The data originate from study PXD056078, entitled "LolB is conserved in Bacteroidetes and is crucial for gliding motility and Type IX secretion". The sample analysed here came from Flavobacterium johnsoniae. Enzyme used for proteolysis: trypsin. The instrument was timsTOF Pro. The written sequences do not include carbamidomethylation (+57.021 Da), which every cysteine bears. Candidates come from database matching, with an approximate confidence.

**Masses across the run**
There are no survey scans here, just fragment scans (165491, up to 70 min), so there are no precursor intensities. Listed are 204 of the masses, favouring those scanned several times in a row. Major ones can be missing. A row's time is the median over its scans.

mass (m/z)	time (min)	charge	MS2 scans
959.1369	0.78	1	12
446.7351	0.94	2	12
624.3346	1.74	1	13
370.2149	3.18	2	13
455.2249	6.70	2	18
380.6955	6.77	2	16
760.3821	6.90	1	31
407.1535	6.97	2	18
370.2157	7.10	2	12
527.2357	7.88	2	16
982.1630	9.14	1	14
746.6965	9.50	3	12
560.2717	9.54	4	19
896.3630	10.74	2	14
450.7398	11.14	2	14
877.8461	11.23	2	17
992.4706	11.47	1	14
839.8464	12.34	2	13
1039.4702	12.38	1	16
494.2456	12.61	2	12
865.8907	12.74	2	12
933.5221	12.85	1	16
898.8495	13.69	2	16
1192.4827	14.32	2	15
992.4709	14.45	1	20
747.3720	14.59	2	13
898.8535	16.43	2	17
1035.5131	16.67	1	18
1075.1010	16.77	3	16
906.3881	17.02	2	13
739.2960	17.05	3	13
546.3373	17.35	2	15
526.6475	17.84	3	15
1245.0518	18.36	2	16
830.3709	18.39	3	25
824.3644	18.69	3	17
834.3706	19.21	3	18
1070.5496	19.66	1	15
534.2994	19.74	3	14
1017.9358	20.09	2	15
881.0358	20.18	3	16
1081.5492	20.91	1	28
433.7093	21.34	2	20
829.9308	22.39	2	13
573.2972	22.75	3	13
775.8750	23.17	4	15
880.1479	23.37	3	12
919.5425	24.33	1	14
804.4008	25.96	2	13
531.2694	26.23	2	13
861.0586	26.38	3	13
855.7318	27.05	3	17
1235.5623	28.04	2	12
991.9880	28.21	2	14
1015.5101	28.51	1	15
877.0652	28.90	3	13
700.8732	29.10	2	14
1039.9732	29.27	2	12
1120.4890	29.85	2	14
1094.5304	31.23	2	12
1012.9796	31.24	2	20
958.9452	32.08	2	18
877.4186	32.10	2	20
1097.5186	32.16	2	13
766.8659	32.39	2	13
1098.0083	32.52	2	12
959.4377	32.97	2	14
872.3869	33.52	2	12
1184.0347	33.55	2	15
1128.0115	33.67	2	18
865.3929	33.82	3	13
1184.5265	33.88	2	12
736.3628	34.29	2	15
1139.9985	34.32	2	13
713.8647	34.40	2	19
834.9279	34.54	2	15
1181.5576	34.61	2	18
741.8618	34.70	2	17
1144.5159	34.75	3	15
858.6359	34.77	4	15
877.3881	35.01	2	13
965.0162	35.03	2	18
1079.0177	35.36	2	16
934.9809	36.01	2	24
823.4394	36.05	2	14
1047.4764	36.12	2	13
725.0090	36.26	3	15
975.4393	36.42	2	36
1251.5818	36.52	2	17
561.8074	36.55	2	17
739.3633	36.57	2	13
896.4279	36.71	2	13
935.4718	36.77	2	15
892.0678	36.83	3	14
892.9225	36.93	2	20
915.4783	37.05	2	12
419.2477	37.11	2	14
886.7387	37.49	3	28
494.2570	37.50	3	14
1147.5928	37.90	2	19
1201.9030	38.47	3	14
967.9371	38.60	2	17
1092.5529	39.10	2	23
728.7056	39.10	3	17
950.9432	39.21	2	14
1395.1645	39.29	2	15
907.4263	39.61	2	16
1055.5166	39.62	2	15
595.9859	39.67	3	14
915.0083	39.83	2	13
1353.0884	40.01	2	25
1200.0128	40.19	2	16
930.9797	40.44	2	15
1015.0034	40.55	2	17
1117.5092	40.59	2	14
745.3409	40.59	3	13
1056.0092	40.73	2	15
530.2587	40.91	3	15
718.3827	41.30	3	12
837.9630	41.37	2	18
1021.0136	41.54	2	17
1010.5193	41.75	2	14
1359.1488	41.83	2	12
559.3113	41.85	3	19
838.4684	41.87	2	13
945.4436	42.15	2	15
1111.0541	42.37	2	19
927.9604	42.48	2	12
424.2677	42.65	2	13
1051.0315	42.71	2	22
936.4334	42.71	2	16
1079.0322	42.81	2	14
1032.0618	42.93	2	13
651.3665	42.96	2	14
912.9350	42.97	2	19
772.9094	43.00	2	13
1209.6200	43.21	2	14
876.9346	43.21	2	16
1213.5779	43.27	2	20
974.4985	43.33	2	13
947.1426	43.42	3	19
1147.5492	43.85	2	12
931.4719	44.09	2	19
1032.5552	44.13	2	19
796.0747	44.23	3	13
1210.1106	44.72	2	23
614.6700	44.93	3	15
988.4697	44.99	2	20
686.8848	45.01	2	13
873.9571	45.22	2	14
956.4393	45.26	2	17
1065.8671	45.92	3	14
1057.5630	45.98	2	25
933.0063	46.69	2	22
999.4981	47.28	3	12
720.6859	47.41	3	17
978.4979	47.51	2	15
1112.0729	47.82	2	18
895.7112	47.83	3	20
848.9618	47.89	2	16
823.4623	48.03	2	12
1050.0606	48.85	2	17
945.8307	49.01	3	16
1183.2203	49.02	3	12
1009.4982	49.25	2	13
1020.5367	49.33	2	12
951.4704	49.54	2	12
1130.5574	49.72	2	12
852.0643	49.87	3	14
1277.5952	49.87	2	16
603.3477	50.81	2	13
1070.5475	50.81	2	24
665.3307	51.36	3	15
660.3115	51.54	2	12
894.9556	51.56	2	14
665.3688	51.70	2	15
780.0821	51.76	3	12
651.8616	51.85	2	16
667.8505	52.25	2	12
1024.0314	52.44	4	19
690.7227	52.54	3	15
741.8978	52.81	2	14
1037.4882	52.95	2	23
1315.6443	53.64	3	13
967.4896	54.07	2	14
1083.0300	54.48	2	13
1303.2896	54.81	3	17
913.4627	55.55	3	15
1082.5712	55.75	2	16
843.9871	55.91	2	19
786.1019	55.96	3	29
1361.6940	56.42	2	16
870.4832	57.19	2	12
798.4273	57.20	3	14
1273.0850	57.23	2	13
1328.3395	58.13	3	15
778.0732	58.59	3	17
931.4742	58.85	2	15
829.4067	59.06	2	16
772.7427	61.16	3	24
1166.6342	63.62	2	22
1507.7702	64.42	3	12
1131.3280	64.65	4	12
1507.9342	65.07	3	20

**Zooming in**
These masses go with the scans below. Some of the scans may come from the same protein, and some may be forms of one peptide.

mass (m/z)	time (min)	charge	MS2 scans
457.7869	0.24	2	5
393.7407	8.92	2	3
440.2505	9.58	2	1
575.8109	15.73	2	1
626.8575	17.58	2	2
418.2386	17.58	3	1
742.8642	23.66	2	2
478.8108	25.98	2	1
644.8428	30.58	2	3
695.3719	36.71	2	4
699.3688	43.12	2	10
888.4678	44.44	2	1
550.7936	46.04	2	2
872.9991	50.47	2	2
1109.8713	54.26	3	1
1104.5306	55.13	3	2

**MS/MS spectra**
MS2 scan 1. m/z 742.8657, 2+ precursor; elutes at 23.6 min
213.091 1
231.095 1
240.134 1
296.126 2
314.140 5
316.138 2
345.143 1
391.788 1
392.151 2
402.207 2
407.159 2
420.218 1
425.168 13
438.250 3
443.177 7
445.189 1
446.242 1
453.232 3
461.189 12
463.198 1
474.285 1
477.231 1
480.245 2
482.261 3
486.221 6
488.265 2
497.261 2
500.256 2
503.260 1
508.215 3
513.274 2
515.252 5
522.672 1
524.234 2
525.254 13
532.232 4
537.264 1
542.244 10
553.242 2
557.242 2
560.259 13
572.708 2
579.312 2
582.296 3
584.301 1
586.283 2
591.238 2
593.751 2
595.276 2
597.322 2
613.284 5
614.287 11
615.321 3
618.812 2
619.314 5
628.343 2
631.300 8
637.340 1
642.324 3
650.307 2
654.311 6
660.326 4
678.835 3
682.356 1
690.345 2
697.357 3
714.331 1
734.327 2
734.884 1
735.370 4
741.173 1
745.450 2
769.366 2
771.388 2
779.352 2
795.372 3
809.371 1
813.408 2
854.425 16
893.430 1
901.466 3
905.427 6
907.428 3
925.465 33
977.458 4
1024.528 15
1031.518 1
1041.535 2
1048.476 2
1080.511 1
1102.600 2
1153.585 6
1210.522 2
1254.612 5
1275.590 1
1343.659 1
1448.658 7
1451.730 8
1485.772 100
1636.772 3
Interpreted peaks: b2-18 (213.091), b2 (231.095), b3-18 (314.140), internal ESQ (345.143), b4-18 (443.177), b4 (461.189), b5-18 (542.244), b5 (560.259), b6-18 (613.284), y11-18^2+ (618.812), b6 (631.300), y5 (654.311), b8-18 (813.408), y7 (854.425), y8 (925.465), y9 (1024.528), y10 (1153.585), y11 (1254.612)
Possible identities:
- ETTEVALSESQYK: high, 99%

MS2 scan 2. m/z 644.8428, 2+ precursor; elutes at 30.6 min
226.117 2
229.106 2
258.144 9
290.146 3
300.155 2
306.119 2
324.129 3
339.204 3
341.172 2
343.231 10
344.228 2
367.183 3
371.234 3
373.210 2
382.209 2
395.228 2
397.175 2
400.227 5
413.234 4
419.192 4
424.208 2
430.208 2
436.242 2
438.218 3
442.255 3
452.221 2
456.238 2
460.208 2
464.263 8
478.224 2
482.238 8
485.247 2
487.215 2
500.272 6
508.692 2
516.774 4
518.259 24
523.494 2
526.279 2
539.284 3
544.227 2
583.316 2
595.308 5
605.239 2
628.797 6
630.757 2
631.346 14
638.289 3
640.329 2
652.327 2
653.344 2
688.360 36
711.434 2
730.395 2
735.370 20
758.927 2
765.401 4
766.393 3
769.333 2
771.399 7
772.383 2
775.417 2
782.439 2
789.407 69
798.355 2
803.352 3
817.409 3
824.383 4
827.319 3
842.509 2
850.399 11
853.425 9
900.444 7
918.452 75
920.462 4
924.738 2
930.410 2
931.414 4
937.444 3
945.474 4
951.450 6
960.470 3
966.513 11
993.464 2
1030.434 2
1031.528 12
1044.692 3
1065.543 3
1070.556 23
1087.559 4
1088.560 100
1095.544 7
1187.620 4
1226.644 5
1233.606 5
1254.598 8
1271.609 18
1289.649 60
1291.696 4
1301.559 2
Interpreted peaks: b3 (258.144), y2 (290.146), internal GIE (300.155), b4 (371.234), y3 (419.192), b5 (500.272), y4 (518.259), b6-18 (583.316), y5 (631.346), b7-18 (640.329), y6 (688.360), y7-18 (771.399), y7-17 (772.383), y7 (789.407), y8-18 (900.444), y8 (918.452), y9 (1031.528), y10-18 (1070.556), y10 (1088.560), y11 (1187.620)
Possible identities:
- TVGIETGIVEDR: high, 99%
Looks chimeric with: GHELSNGMFGIK, charge 2, m/z 645.32; its peaks: b3 (324.129), b6 (638.289), y7 (766.393), y8 (853.425), y9 (966.513), y10 (1095.544)

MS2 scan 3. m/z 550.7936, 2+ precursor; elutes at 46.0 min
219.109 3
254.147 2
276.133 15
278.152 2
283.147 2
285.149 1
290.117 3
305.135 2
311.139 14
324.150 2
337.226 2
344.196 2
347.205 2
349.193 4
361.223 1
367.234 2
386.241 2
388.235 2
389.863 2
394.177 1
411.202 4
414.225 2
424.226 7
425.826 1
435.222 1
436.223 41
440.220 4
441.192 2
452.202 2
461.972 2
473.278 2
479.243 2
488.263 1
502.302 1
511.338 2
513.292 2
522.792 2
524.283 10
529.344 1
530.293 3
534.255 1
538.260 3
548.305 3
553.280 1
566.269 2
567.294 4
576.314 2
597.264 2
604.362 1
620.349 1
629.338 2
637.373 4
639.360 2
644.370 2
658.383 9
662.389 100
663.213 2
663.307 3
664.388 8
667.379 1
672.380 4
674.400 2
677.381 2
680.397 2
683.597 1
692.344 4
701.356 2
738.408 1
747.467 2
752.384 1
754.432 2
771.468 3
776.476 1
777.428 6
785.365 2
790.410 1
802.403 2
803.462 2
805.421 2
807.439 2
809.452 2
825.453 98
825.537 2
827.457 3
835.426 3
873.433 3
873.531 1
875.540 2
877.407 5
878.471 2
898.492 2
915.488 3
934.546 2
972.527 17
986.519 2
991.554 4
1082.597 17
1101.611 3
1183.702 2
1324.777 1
Interpreted peaks: b3 (276.133), y2 (278.152), internal SAM (290.117), internal FY (311.139), y3 (349.193), y4 (436.223), y6-18 (644.370), y6 (662.389), b7 (752.384), b8-18 (805.421), y7-18 (807.439), y7 (825.453), y8 (972.527)
Possible identities:
- GAFYLLSAMK: high, 99%

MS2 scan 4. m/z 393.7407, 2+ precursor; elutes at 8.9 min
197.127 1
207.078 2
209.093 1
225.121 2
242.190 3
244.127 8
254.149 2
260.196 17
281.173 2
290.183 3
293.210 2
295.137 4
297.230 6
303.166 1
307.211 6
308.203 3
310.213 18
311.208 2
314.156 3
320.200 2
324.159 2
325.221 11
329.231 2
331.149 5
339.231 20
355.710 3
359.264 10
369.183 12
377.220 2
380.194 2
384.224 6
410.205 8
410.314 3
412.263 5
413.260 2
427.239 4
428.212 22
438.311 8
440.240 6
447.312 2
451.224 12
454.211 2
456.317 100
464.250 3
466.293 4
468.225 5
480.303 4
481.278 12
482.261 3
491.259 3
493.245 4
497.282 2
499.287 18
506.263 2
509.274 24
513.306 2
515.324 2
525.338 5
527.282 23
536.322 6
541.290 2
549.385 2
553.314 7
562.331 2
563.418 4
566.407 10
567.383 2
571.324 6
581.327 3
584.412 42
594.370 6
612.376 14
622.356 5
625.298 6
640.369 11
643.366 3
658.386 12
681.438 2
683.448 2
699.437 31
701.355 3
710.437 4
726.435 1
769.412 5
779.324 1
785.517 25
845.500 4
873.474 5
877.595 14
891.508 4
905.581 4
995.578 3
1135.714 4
Interpreted peaks: internal PV (197.127), internal DK (244.127), y2 (260.196), a3 (303.166), internal PVL (310.213), internal KPV (325.221), y3 (359.264), b4-18 (410.205), b4 (428.212), y4 (456.317), a5 (499.287), b5-18 (509.274), b5 (527.282), y5-17 (567.383), y5 (584.412), b6-18 (622.356), b6 (640.369), y6 (699.437)
Possible identities:
- SDKPVLK: high, 99%

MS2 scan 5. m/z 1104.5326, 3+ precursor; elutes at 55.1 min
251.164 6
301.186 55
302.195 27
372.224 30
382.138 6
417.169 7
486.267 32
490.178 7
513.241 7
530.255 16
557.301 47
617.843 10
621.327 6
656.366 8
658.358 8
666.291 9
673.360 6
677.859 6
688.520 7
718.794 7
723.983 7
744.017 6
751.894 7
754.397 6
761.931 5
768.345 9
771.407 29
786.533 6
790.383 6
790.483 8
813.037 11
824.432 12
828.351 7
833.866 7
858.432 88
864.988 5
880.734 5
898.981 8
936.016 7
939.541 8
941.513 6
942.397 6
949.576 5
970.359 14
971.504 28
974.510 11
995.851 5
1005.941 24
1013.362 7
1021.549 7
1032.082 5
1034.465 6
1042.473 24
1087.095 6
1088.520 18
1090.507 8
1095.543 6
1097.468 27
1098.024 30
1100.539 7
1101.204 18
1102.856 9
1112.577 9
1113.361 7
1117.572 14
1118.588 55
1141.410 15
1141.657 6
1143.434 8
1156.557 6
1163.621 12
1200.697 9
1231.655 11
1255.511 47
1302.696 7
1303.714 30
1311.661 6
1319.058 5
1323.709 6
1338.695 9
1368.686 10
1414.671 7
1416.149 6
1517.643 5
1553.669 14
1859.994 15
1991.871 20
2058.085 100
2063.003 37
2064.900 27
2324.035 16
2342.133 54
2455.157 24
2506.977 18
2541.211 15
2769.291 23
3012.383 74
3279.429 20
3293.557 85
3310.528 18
Interpreted peaks: y3 (301.186), y4 (372.224), y5 (486.267), y6 (557.301), y7 (656.366), y8 (771.407), y17^2+ (824.432), y9 (858.432), y10 (971.504), y11 (1118.588), b11 (1141.410), y24-17^2+ (1163.621), y12 (1231.655), y13 (1302.696), y19 (1859.994), b20-18 (1991.871), y21 (2058.085), b23-17 (2324.035), b25 (2541.211)
Possible identities:
- AMEASSNDYGDLPTVLSGNSAIFISDVANAPGK: fairly high, 85%

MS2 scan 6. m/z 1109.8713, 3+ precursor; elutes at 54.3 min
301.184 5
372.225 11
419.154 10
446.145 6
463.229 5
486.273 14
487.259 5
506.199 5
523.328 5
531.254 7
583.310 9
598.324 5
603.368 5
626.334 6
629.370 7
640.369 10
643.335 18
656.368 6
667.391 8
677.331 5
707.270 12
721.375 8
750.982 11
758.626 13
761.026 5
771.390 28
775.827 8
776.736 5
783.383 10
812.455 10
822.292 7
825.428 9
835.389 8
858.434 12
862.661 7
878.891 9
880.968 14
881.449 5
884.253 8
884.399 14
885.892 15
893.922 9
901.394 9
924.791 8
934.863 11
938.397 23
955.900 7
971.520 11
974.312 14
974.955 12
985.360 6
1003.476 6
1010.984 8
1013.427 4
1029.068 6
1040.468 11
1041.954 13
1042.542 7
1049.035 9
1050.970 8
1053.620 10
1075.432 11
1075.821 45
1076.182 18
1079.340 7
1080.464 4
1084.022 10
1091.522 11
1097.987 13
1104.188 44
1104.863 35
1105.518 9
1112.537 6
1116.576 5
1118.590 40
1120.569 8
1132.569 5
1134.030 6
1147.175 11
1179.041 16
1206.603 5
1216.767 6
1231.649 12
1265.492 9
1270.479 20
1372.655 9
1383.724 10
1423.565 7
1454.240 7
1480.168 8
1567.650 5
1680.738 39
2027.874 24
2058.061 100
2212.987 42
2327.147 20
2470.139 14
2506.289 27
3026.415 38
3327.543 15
Relative to scan 5, this peptide measures about 16.02 Da heavier. Recurring here: scan 5's y5, y7, y8, y9, y10, y11, y12 and y21.
Interpreted peaks: y3 (301.184), y4 (372.225), b4 (419.154), y5 (486.273), b5 (506.199), y13-17^2+ (643.335), y7 (656.368), b7 (707.270), y8 (771.390), b8 (822.292), y9 (858.434), y18^2+ (880.968), y10 (971.520), b9 (985.360), p-17^3+ (1104.188), y11 (1118.590), y12 (1231.649), b12 (1270.479), b15 (1567.650), b16 (1680.738), y21 (2058.061), b24 (2470.139), y25 (2506.289), p (3327.543)
Possible identities:
- AM(+15.99)EASSNDYGDLPTVLSGNSAIFISDVANAPGK: high, 99%

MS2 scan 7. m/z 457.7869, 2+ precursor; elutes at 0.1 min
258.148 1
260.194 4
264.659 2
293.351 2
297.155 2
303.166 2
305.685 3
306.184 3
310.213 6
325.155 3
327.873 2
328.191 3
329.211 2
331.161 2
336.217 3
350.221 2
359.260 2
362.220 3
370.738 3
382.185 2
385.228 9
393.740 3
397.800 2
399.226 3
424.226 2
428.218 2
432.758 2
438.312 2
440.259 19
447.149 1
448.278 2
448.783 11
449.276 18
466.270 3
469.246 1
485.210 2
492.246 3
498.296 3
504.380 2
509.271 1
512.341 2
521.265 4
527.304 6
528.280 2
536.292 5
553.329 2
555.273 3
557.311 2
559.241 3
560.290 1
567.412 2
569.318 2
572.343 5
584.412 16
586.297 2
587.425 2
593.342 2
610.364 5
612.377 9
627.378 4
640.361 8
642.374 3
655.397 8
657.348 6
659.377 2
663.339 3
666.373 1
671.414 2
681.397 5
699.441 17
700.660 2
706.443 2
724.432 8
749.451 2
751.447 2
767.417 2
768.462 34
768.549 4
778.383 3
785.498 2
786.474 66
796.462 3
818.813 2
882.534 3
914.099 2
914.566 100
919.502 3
Relative to scan 4, this peptide measures about 128.09 Da heavier. The peaks in common include scan 4's y2, y3, y5 and y6. Moved by the same mass: that scan's b6 to 768.462 (b7 here).
Interpreted peaks: y2 (260.194), a3 (303.166), internal PVL (310.213), b6^2+ (328.191), b3 (331.161), y6^2+ (350.221), y3 (359.260), y7-17^2+ (385.228), y7^2+ (393.740), p-18^2+ (448.783), p-17^2+ (449.276), y5 (584.412), y6 (699.441), b7-17 (751.447), b7 (768.462), y7 (786.474), p (914.566)
Possible identities:
- KSDKPVLK: fairly high, 90%

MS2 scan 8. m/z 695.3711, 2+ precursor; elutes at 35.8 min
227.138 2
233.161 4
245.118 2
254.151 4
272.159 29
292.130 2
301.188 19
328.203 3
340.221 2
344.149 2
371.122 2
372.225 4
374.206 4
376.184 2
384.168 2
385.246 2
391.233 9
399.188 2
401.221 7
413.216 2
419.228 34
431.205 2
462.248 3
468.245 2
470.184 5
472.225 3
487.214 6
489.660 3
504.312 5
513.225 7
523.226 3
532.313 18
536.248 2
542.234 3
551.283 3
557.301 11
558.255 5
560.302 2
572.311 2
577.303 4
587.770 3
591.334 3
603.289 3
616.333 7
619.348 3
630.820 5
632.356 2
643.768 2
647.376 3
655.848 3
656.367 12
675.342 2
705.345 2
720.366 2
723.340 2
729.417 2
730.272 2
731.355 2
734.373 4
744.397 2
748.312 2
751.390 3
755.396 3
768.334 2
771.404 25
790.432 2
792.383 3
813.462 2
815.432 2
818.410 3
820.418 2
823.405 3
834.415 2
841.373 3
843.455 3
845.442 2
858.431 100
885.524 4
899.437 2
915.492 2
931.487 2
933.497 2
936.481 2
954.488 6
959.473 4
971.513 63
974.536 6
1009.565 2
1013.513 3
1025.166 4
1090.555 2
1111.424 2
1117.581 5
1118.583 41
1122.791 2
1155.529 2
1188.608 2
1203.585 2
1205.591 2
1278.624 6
Against scan 5, this peptide measures about 1921.85 Da lighter. Recurring here: that scan's y3, y4, y6, y7, y8, y9, y10 and y11. Shifted by that mass: that scan's b25 to 619.348 (b6 here).
Interpreted peaks: b3-18 (254.151), b3 (272.159), y3 (301.188), y4 (372.225), a4 (391.233), b4-18 (401.221), b4 (419.228), b5 (532.313), y11-17^2+ (551.283), y6 (557.301), y12^2+ (616.333), b6 (619.348), y7 (656.367), b7 (734.373), y8 (771.404), b8-18 (815.432), y9 (858.431), y10-17 (954.488), y10 (971.513), y11 (1118.583)
Possible identities:
- SAIFISDVANAPGK: high, 99%

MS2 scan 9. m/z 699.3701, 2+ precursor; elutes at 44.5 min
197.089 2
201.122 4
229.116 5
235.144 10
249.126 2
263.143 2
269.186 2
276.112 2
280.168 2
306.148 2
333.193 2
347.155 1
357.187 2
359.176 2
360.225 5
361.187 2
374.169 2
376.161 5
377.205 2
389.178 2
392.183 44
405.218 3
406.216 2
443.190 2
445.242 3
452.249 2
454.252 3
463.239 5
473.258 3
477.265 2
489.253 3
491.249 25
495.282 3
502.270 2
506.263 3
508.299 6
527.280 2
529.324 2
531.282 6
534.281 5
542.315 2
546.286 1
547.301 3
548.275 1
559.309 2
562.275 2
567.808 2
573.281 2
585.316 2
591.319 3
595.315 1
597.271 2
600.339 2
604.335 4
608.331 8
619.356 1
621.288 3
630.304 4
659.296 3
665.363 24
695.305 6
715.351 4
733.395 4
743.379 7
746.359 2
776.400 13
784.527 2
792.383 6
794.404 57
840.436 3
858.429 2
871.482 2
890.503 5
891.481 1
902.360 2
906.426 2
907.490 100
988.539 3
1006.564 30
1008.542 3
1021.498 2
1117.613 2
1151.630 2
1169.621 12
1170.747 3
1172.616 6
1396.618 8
Interpreted peaks: a2 (201.122), b2 (229.116), internal TF (249.126), internal GTF (306.148), y3 (360.225), internal FVN (361.187), b3-18 (374.169), b3 (392.183), y8-18^2+ (445.242), y8^2+ (454.252), b4 (491.249), y10^2+ (585.316), y5-17 (591.319), b5 (604.335), y6 (665.363), y7-18 (776.400), y7 (794.404), y8 (907.490), y9-18 (988.539), y9 (1006.564), y10 (1169.621)
Possible identities:
- DIYVLEGTFVNK: high, 99%

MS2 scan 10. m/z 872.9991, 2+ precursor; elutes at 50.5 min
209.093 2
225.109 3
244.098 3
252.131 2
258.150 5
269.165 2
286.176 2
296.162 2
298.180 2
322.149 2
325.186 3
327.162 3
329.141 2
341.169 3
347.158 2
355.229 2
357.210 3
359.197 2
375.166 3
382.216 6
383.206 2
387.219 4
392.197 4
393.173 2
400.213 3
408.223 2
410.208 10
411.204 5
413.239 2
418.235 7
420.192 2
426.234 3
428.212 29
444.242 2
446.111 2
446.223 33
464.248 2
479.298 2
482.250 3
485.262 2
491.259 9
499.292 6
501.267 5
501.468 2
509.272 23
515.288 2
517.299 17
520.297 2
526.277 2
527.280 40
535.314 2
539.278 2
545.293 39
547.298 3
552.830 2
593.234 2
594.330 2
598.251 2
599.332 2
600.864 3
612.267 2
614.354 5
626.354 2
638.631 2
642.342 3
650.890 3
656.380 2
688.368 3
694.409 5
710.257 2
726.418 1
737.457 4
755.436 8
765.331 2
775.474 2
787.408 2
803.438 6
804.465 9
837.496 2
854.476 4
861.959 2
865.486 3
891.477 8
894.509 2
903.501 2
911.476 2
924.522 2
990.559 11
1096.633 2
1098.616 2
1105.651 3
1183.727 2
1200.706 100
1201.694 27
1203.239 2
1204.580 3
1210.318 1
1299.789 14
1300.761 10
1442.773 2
Interpreted peaks: y3-17 (286.176), internal SPI (298.180), b4-18 (329.141), b4 (347.158), a5 (418.235), b5-18 (428.212), b5 (446.223), a6 (517.299), b6-18 (527.280), b6 (545.293), y6 (594.330), y12^2+ (600.864), a7 (614.354), b7 (642.342), b8 (755.436), y8 (804.465), y9 (891.477), y10 (990.559), y12 (1200.706), y13 (1299.789), b15 (1442.773)
Possible identities:
- GTTSVVPIVSPISGFVGK: high, 99%

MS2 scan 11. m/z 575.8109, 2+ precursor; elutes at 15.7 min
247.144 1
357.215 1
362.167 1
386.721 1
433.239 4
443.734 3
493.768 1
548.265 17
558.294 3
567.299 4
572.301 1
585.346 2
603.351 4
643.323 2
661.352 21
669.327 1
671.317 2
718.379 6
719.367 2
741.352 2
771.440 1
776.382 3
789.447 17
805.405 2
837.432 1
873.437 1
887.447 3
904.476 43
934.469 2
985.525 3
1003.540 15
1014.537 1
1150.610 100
Interpreted peaks: b2 (247.144), internal DKI (357.215), b3 (362.167), y7-17^2+ (386.721), y4 (433.239), y8-18^2+ (443.734), y9-17^2+ (493.768), y5 (548.265), p-17^2+ (567.299), b5-18 (585.346), b5 (603.351), y6 (661.352), b6 (718.379), y7-18 (771.440), y7 (789.447), b7 (805.405), y8-17 (887.447), y8 (904.476), y9-18 (985.525), y9 (1003.540), p (1150.610)
Possible identities:
- FVDKIDSQAK: high, 99%

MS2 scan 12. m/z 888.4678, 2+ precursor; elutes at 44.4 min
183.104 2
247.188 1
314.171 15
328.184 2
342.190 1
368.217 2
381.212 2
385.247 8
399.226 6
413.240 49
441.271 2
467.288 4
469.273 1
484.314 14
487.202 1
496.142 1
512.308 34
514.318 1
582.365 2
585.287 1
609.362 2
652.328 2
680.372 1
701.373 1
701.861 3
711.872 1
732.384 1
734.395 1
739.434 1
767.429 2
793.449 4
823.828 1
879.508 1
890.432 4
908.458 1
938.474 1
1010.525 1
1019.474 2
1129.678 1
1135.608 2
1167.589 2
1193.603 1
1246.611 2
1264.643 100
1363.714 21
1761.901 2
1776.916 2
Interpreted peaks: b3 (314.171), internal EVV (328.184), a4 (385.247), b4 (413.240), internal IEVV (441.271), a5 (484.314), b5 (512.308), internal PGTTDL (585.287), b6 (609.362), a8 (739.434), b8 (767.429), y7 (793.449), b12-18 (1135.608), y11 (1167.589), y12 (1264.643), y13 (1363.714)
Possible identities:
- AIEVVPGTTDLGFTEVK: fairly high, 90%

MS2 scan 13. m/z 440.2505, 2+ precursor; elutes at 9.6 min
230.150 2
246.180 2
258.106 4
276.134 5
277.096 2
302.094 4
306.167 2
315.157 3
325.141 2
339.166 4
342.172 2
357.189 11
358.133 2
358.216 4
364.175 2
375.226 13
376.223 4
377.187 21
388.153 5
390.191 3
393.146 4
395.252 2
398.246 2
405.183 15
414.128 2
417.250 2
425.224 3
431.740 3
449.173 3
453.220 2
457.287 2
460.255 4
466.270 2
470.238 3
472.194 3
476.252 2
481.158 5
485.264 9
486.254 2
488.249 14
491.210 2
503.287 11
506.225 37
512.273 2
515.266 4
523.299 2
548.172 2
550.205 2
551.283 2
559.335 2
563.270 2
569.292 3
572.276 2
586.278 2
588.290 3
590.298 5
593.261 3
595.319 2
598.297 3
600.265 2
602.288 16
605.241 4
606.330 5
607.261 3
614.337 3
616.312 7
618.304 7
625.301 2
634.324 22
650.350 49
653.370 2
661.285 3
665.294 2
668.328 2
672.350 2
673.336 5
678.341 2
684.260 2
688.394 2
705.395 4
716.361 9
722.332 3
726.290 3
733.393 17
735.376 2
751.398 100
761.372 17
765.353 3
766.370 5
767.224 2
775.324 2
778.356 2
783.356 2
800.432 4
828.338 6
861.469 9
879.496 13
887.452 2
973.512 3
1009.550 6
Interpreted peaks: b2 (230.150), y2 (246.180), internal FQ (276.134), y3 (375.226), p-17^2+ (431.740), y4-18 (485.264), y4-17 (486.254), b4-17 (488.249), y4 (503.287), internal TFQE (506.225), a5 (606.330), b5-18 (616.312), b5 (634.324), y5 (650.350), a6 (705.395), b6-17 (716.361), b6 (733.393), y6 (751.398), p (879.496)
Possible identities:
- KTFQEVK: high, 99%

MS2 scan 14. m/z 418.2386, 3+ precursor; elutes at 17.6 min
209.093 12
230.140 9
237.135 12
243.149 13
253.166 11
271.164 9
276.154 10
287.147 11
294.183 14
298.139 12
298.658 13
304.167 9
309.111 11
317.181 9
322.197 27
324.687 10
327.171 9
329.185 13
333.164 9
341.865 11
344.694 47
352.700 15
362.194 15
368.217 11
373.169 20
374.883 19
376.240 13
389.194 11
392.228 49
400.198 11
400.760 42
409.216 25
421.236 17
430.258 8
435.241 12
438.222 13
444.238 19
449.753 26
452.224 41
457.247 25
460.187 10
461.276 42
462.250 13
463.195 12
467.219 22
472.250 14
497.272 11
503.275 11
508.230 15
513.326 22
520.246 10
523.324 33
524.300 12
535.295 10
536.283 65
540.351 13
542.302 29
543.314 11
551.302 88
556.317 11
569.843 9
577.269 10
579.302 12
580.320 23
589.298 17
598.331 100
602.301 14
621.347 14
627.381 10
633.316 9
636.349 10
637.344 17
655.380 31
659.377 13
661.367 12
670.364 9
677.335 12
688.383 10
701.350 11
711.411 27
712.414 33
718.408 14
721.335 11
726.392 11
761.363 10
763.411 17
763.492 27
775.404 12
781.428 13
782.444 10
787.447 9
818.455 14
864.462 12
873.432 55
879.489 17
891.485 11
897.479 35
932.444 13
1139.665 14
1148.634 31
Interpreted peaks: b2 (243.149), y4-17 (444.238), y4 (461.276), y9-17^2+ (497.272), b9^2+ (503.275), b5 (542.302), y10^2+ (569.843), y5-18 (580.320), y5 (598.331), a6 (627.381), b6 (655.380), y6 (711.411), b7-17 (775.404), y7 (782.444), y8 (897.479)
Possible identities:
- NKLDALHVNTK: high, 99%

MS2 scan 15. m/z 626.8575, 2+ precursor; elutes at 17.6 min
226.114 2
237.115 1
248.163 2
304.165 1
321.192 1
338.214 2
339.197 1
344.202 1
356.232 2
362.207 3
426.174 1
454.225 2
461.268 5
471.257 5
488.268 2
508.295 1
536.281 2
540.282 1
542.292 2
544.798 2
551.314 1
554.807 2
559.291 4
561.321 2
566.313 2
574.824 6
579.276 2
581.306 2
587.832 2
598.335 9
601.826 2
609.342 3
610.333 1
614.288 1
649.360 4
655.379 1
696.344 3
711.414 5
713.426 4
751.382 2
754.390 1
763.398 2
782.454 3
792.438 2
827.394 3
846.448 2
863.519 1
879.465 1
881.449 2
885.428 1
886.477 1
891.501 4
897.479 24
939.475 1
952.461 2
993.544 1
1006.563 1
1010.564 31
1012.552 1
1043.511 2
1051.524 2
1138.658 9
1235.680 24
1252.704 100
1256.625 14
Same neutral mass as scan 14, in a different charge state and at about the same time. Shared peaks include scan 14's b5, b6, y4, y5, y6, y7 and y8.
Interpreted peaks: y2 (248.163), b3-18 (338.214), b3-17 (339.197), b3 (356.232), y3 (362.207), b4-17 (454.225), y4 (461.268), b4 (471.257), b5 (542.292), b10-18^2+ (544.798), y10-17^2+ (561.321), y5-17 (581.306), y5 (598.335), b6 (655.379), y6 (711.414), y7 (782.454), b7 (792.438), y8-18 (879.465), b8 (891.501), y8 (897.479), y9-17 (993.544), y9 (1010.564), y10 (1138.658), p (1252.704)
Possible identities:
- NKLDALHVNTK: high, 99%

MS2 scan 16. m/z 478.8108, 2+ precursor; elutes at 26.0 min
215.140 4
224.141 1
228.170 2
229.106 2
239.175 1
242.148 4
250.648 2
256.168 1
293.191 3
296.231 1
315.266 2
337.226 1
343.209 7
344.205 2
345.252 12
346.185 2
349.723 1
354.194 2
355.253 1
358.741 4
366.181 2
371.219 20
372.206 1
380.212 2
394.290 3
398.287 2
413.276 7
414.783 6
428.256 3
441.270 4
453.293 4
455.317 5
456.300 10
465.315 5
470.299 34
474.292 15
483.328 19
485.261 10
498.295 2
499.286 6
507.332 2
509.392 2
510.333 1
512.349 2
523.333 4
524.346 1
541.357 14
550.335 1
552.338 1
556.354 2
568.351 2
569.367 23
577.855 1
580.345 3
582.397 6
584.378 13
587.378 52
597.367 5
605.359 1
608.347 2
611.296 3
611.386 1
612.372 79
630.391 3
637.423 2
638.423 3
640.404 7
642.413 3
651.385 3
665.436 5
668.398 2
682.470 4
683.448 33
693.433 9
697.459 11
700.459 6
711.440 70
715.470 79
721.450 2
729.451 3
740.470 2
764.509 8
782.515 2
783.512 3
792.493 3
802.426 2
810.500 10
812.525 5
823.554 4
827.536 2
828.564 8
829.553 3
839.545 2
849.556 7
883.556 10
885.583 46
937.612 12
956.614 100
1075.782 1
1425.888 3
Interpreted peaks: b3-18 (224.141), y2-18 (228.170), b3 (242.148), y3 (345.252), y6-17^2+ (349.723), y7^2+ (414.783), internal LEVV (441.270), b5-18 (465.315), p-17^2+ (470.299), y4 (474.292), b5 (483.328), y5-18 (569.367), a6 (584.378), y5 (587.378), b6 (612.372), a7 (683.448), b7-18 (693.433), y6-18 (697.459), b7 (711.440), y6 (715.470), a8 (782.515), b8-18 (792.493), b8 (810.500), y7 (828.564), y8 (885.583), p (956.614)
Possible identities:
- AGIKLEVVK: high, 99%

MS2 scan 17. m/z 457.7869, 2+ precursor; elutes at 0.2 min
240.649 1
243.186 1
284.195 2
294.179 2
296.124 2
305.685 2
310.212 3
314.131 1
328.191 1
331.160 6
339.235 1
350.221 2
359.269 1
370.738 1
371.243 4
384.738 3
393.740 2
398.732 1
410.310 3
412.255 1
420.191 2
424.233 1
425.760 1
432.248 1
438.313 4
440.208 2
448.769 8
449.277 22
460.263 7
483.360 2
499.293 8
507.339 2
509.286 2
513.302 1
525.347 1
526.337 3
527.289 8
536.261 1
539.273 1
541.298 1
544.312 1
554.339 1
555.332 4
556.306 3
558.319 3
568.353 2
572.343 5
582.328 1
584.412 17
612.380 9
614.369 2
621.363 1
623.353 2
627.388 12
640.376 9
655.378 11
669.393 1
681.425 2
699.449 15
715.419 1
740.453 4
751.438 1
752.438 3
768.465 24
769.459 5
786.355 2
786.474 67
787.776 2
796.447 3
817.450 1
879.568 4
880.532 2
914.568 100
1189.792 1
Same precursor as scan 7 and at about the same time. The peaks in common include that scan's b6^2+, b7, y3, y5, y6, y6^2+, y7 and y7^2+.
Interpreted peaks: y5-17^2+ (284.195), internal PVL (310.212), b3-17 (314.131), b6^2+ (328.191), b3 (331.160), y6^2+ (350.221), y3 (359.269), b7^2+ (384.738), y7^2+ (393.740), p-17^2+ (449.277), b5-17 (539.273), b5 (556.306), y5 (584.412), b6 (655.378), y6-18 (681.425), y6 (699.449), b7-17 (751.438), b7 (768.465), y7-17 (769.459), y7 (786.474), p (914.568)
Possible identities:
- KSDKPVLK: high, 98%

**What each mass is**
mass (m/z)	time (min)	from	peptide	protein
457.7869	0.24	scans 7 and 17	KSDKPVLK	rplJ
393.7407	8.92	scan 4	SDKPVLK	rplJ
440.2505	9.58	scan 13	KTFQEVK	Efflux transporter, RND family, MFP subunit (A5FEL1)
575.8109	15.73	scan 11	FVDKIDSQAK	Efflux transporter, RND family, MFP subunit (A5FEL1)
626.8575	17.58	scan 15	NKLDALHVNTK	Efflux transporter, RND family, MFP subunit (A5FEL1)
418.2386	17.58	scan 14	NKLDALHVNTK	Efflux transporter, RND family, MFP subunit (A5FEL1)
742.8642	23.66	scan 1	ETTEVALSESQYK	Efflux transporter, RND family, MFP subunit (A5FEL1)
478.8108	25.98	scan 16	AGIKLEVVK	rplJ
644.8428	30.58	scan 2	TVGIETGIVEDR	Efflux transporter, RND family, MFP subunit (A5FEL1)
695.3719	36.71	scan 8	SAIFISDVANAPGK	rplJ
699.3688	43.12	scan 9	DIYVLEGTFVNK	Efflux transporter, RND family, MFP subunit (A5FEL1)
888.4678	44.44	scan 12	AIEVVPGTTDLGFTEVK	Efflux transporter, RND family, MFP subunit (A5FEL1)
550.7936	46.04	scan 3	GAFYLLSAMK	Efflux transporter, RND family, MFP subunit (A5FEL1)
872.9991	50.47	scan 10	GTTSVVPIVSPISGFVGK	Efflux transporter, RND family, MFP subunit (A5FEL1)
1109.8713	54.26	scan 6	AM(+15.99)EASSNDYGDLPTVLSGNSAIFISDVANAPGK	rplJ
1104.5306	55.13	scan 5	AMEASSNDYGDLPTVLSGNSAIFISDVANAPGK	rplJ

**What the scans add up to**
- Scans 1, 2, 3, 9, 10, 11, 12, 13, 14 and 15: 9 peptides of Efflux transporter, RND family, MFP subunit (Fjoh_3345, A5FEL1). These scans cover residues 57-81, 113-124, 172-178, 193-221, 374-400 and 405-414 of its 421 residues.
- Scans 4, 5, 6, 7, 8, 16 and 17: 5 peptides of Large ribosomal subunit protein uL10 (rplJ, A5FIJ1). These scans cover residues 46-54, 61-93 and 101-108 of its 167 residues.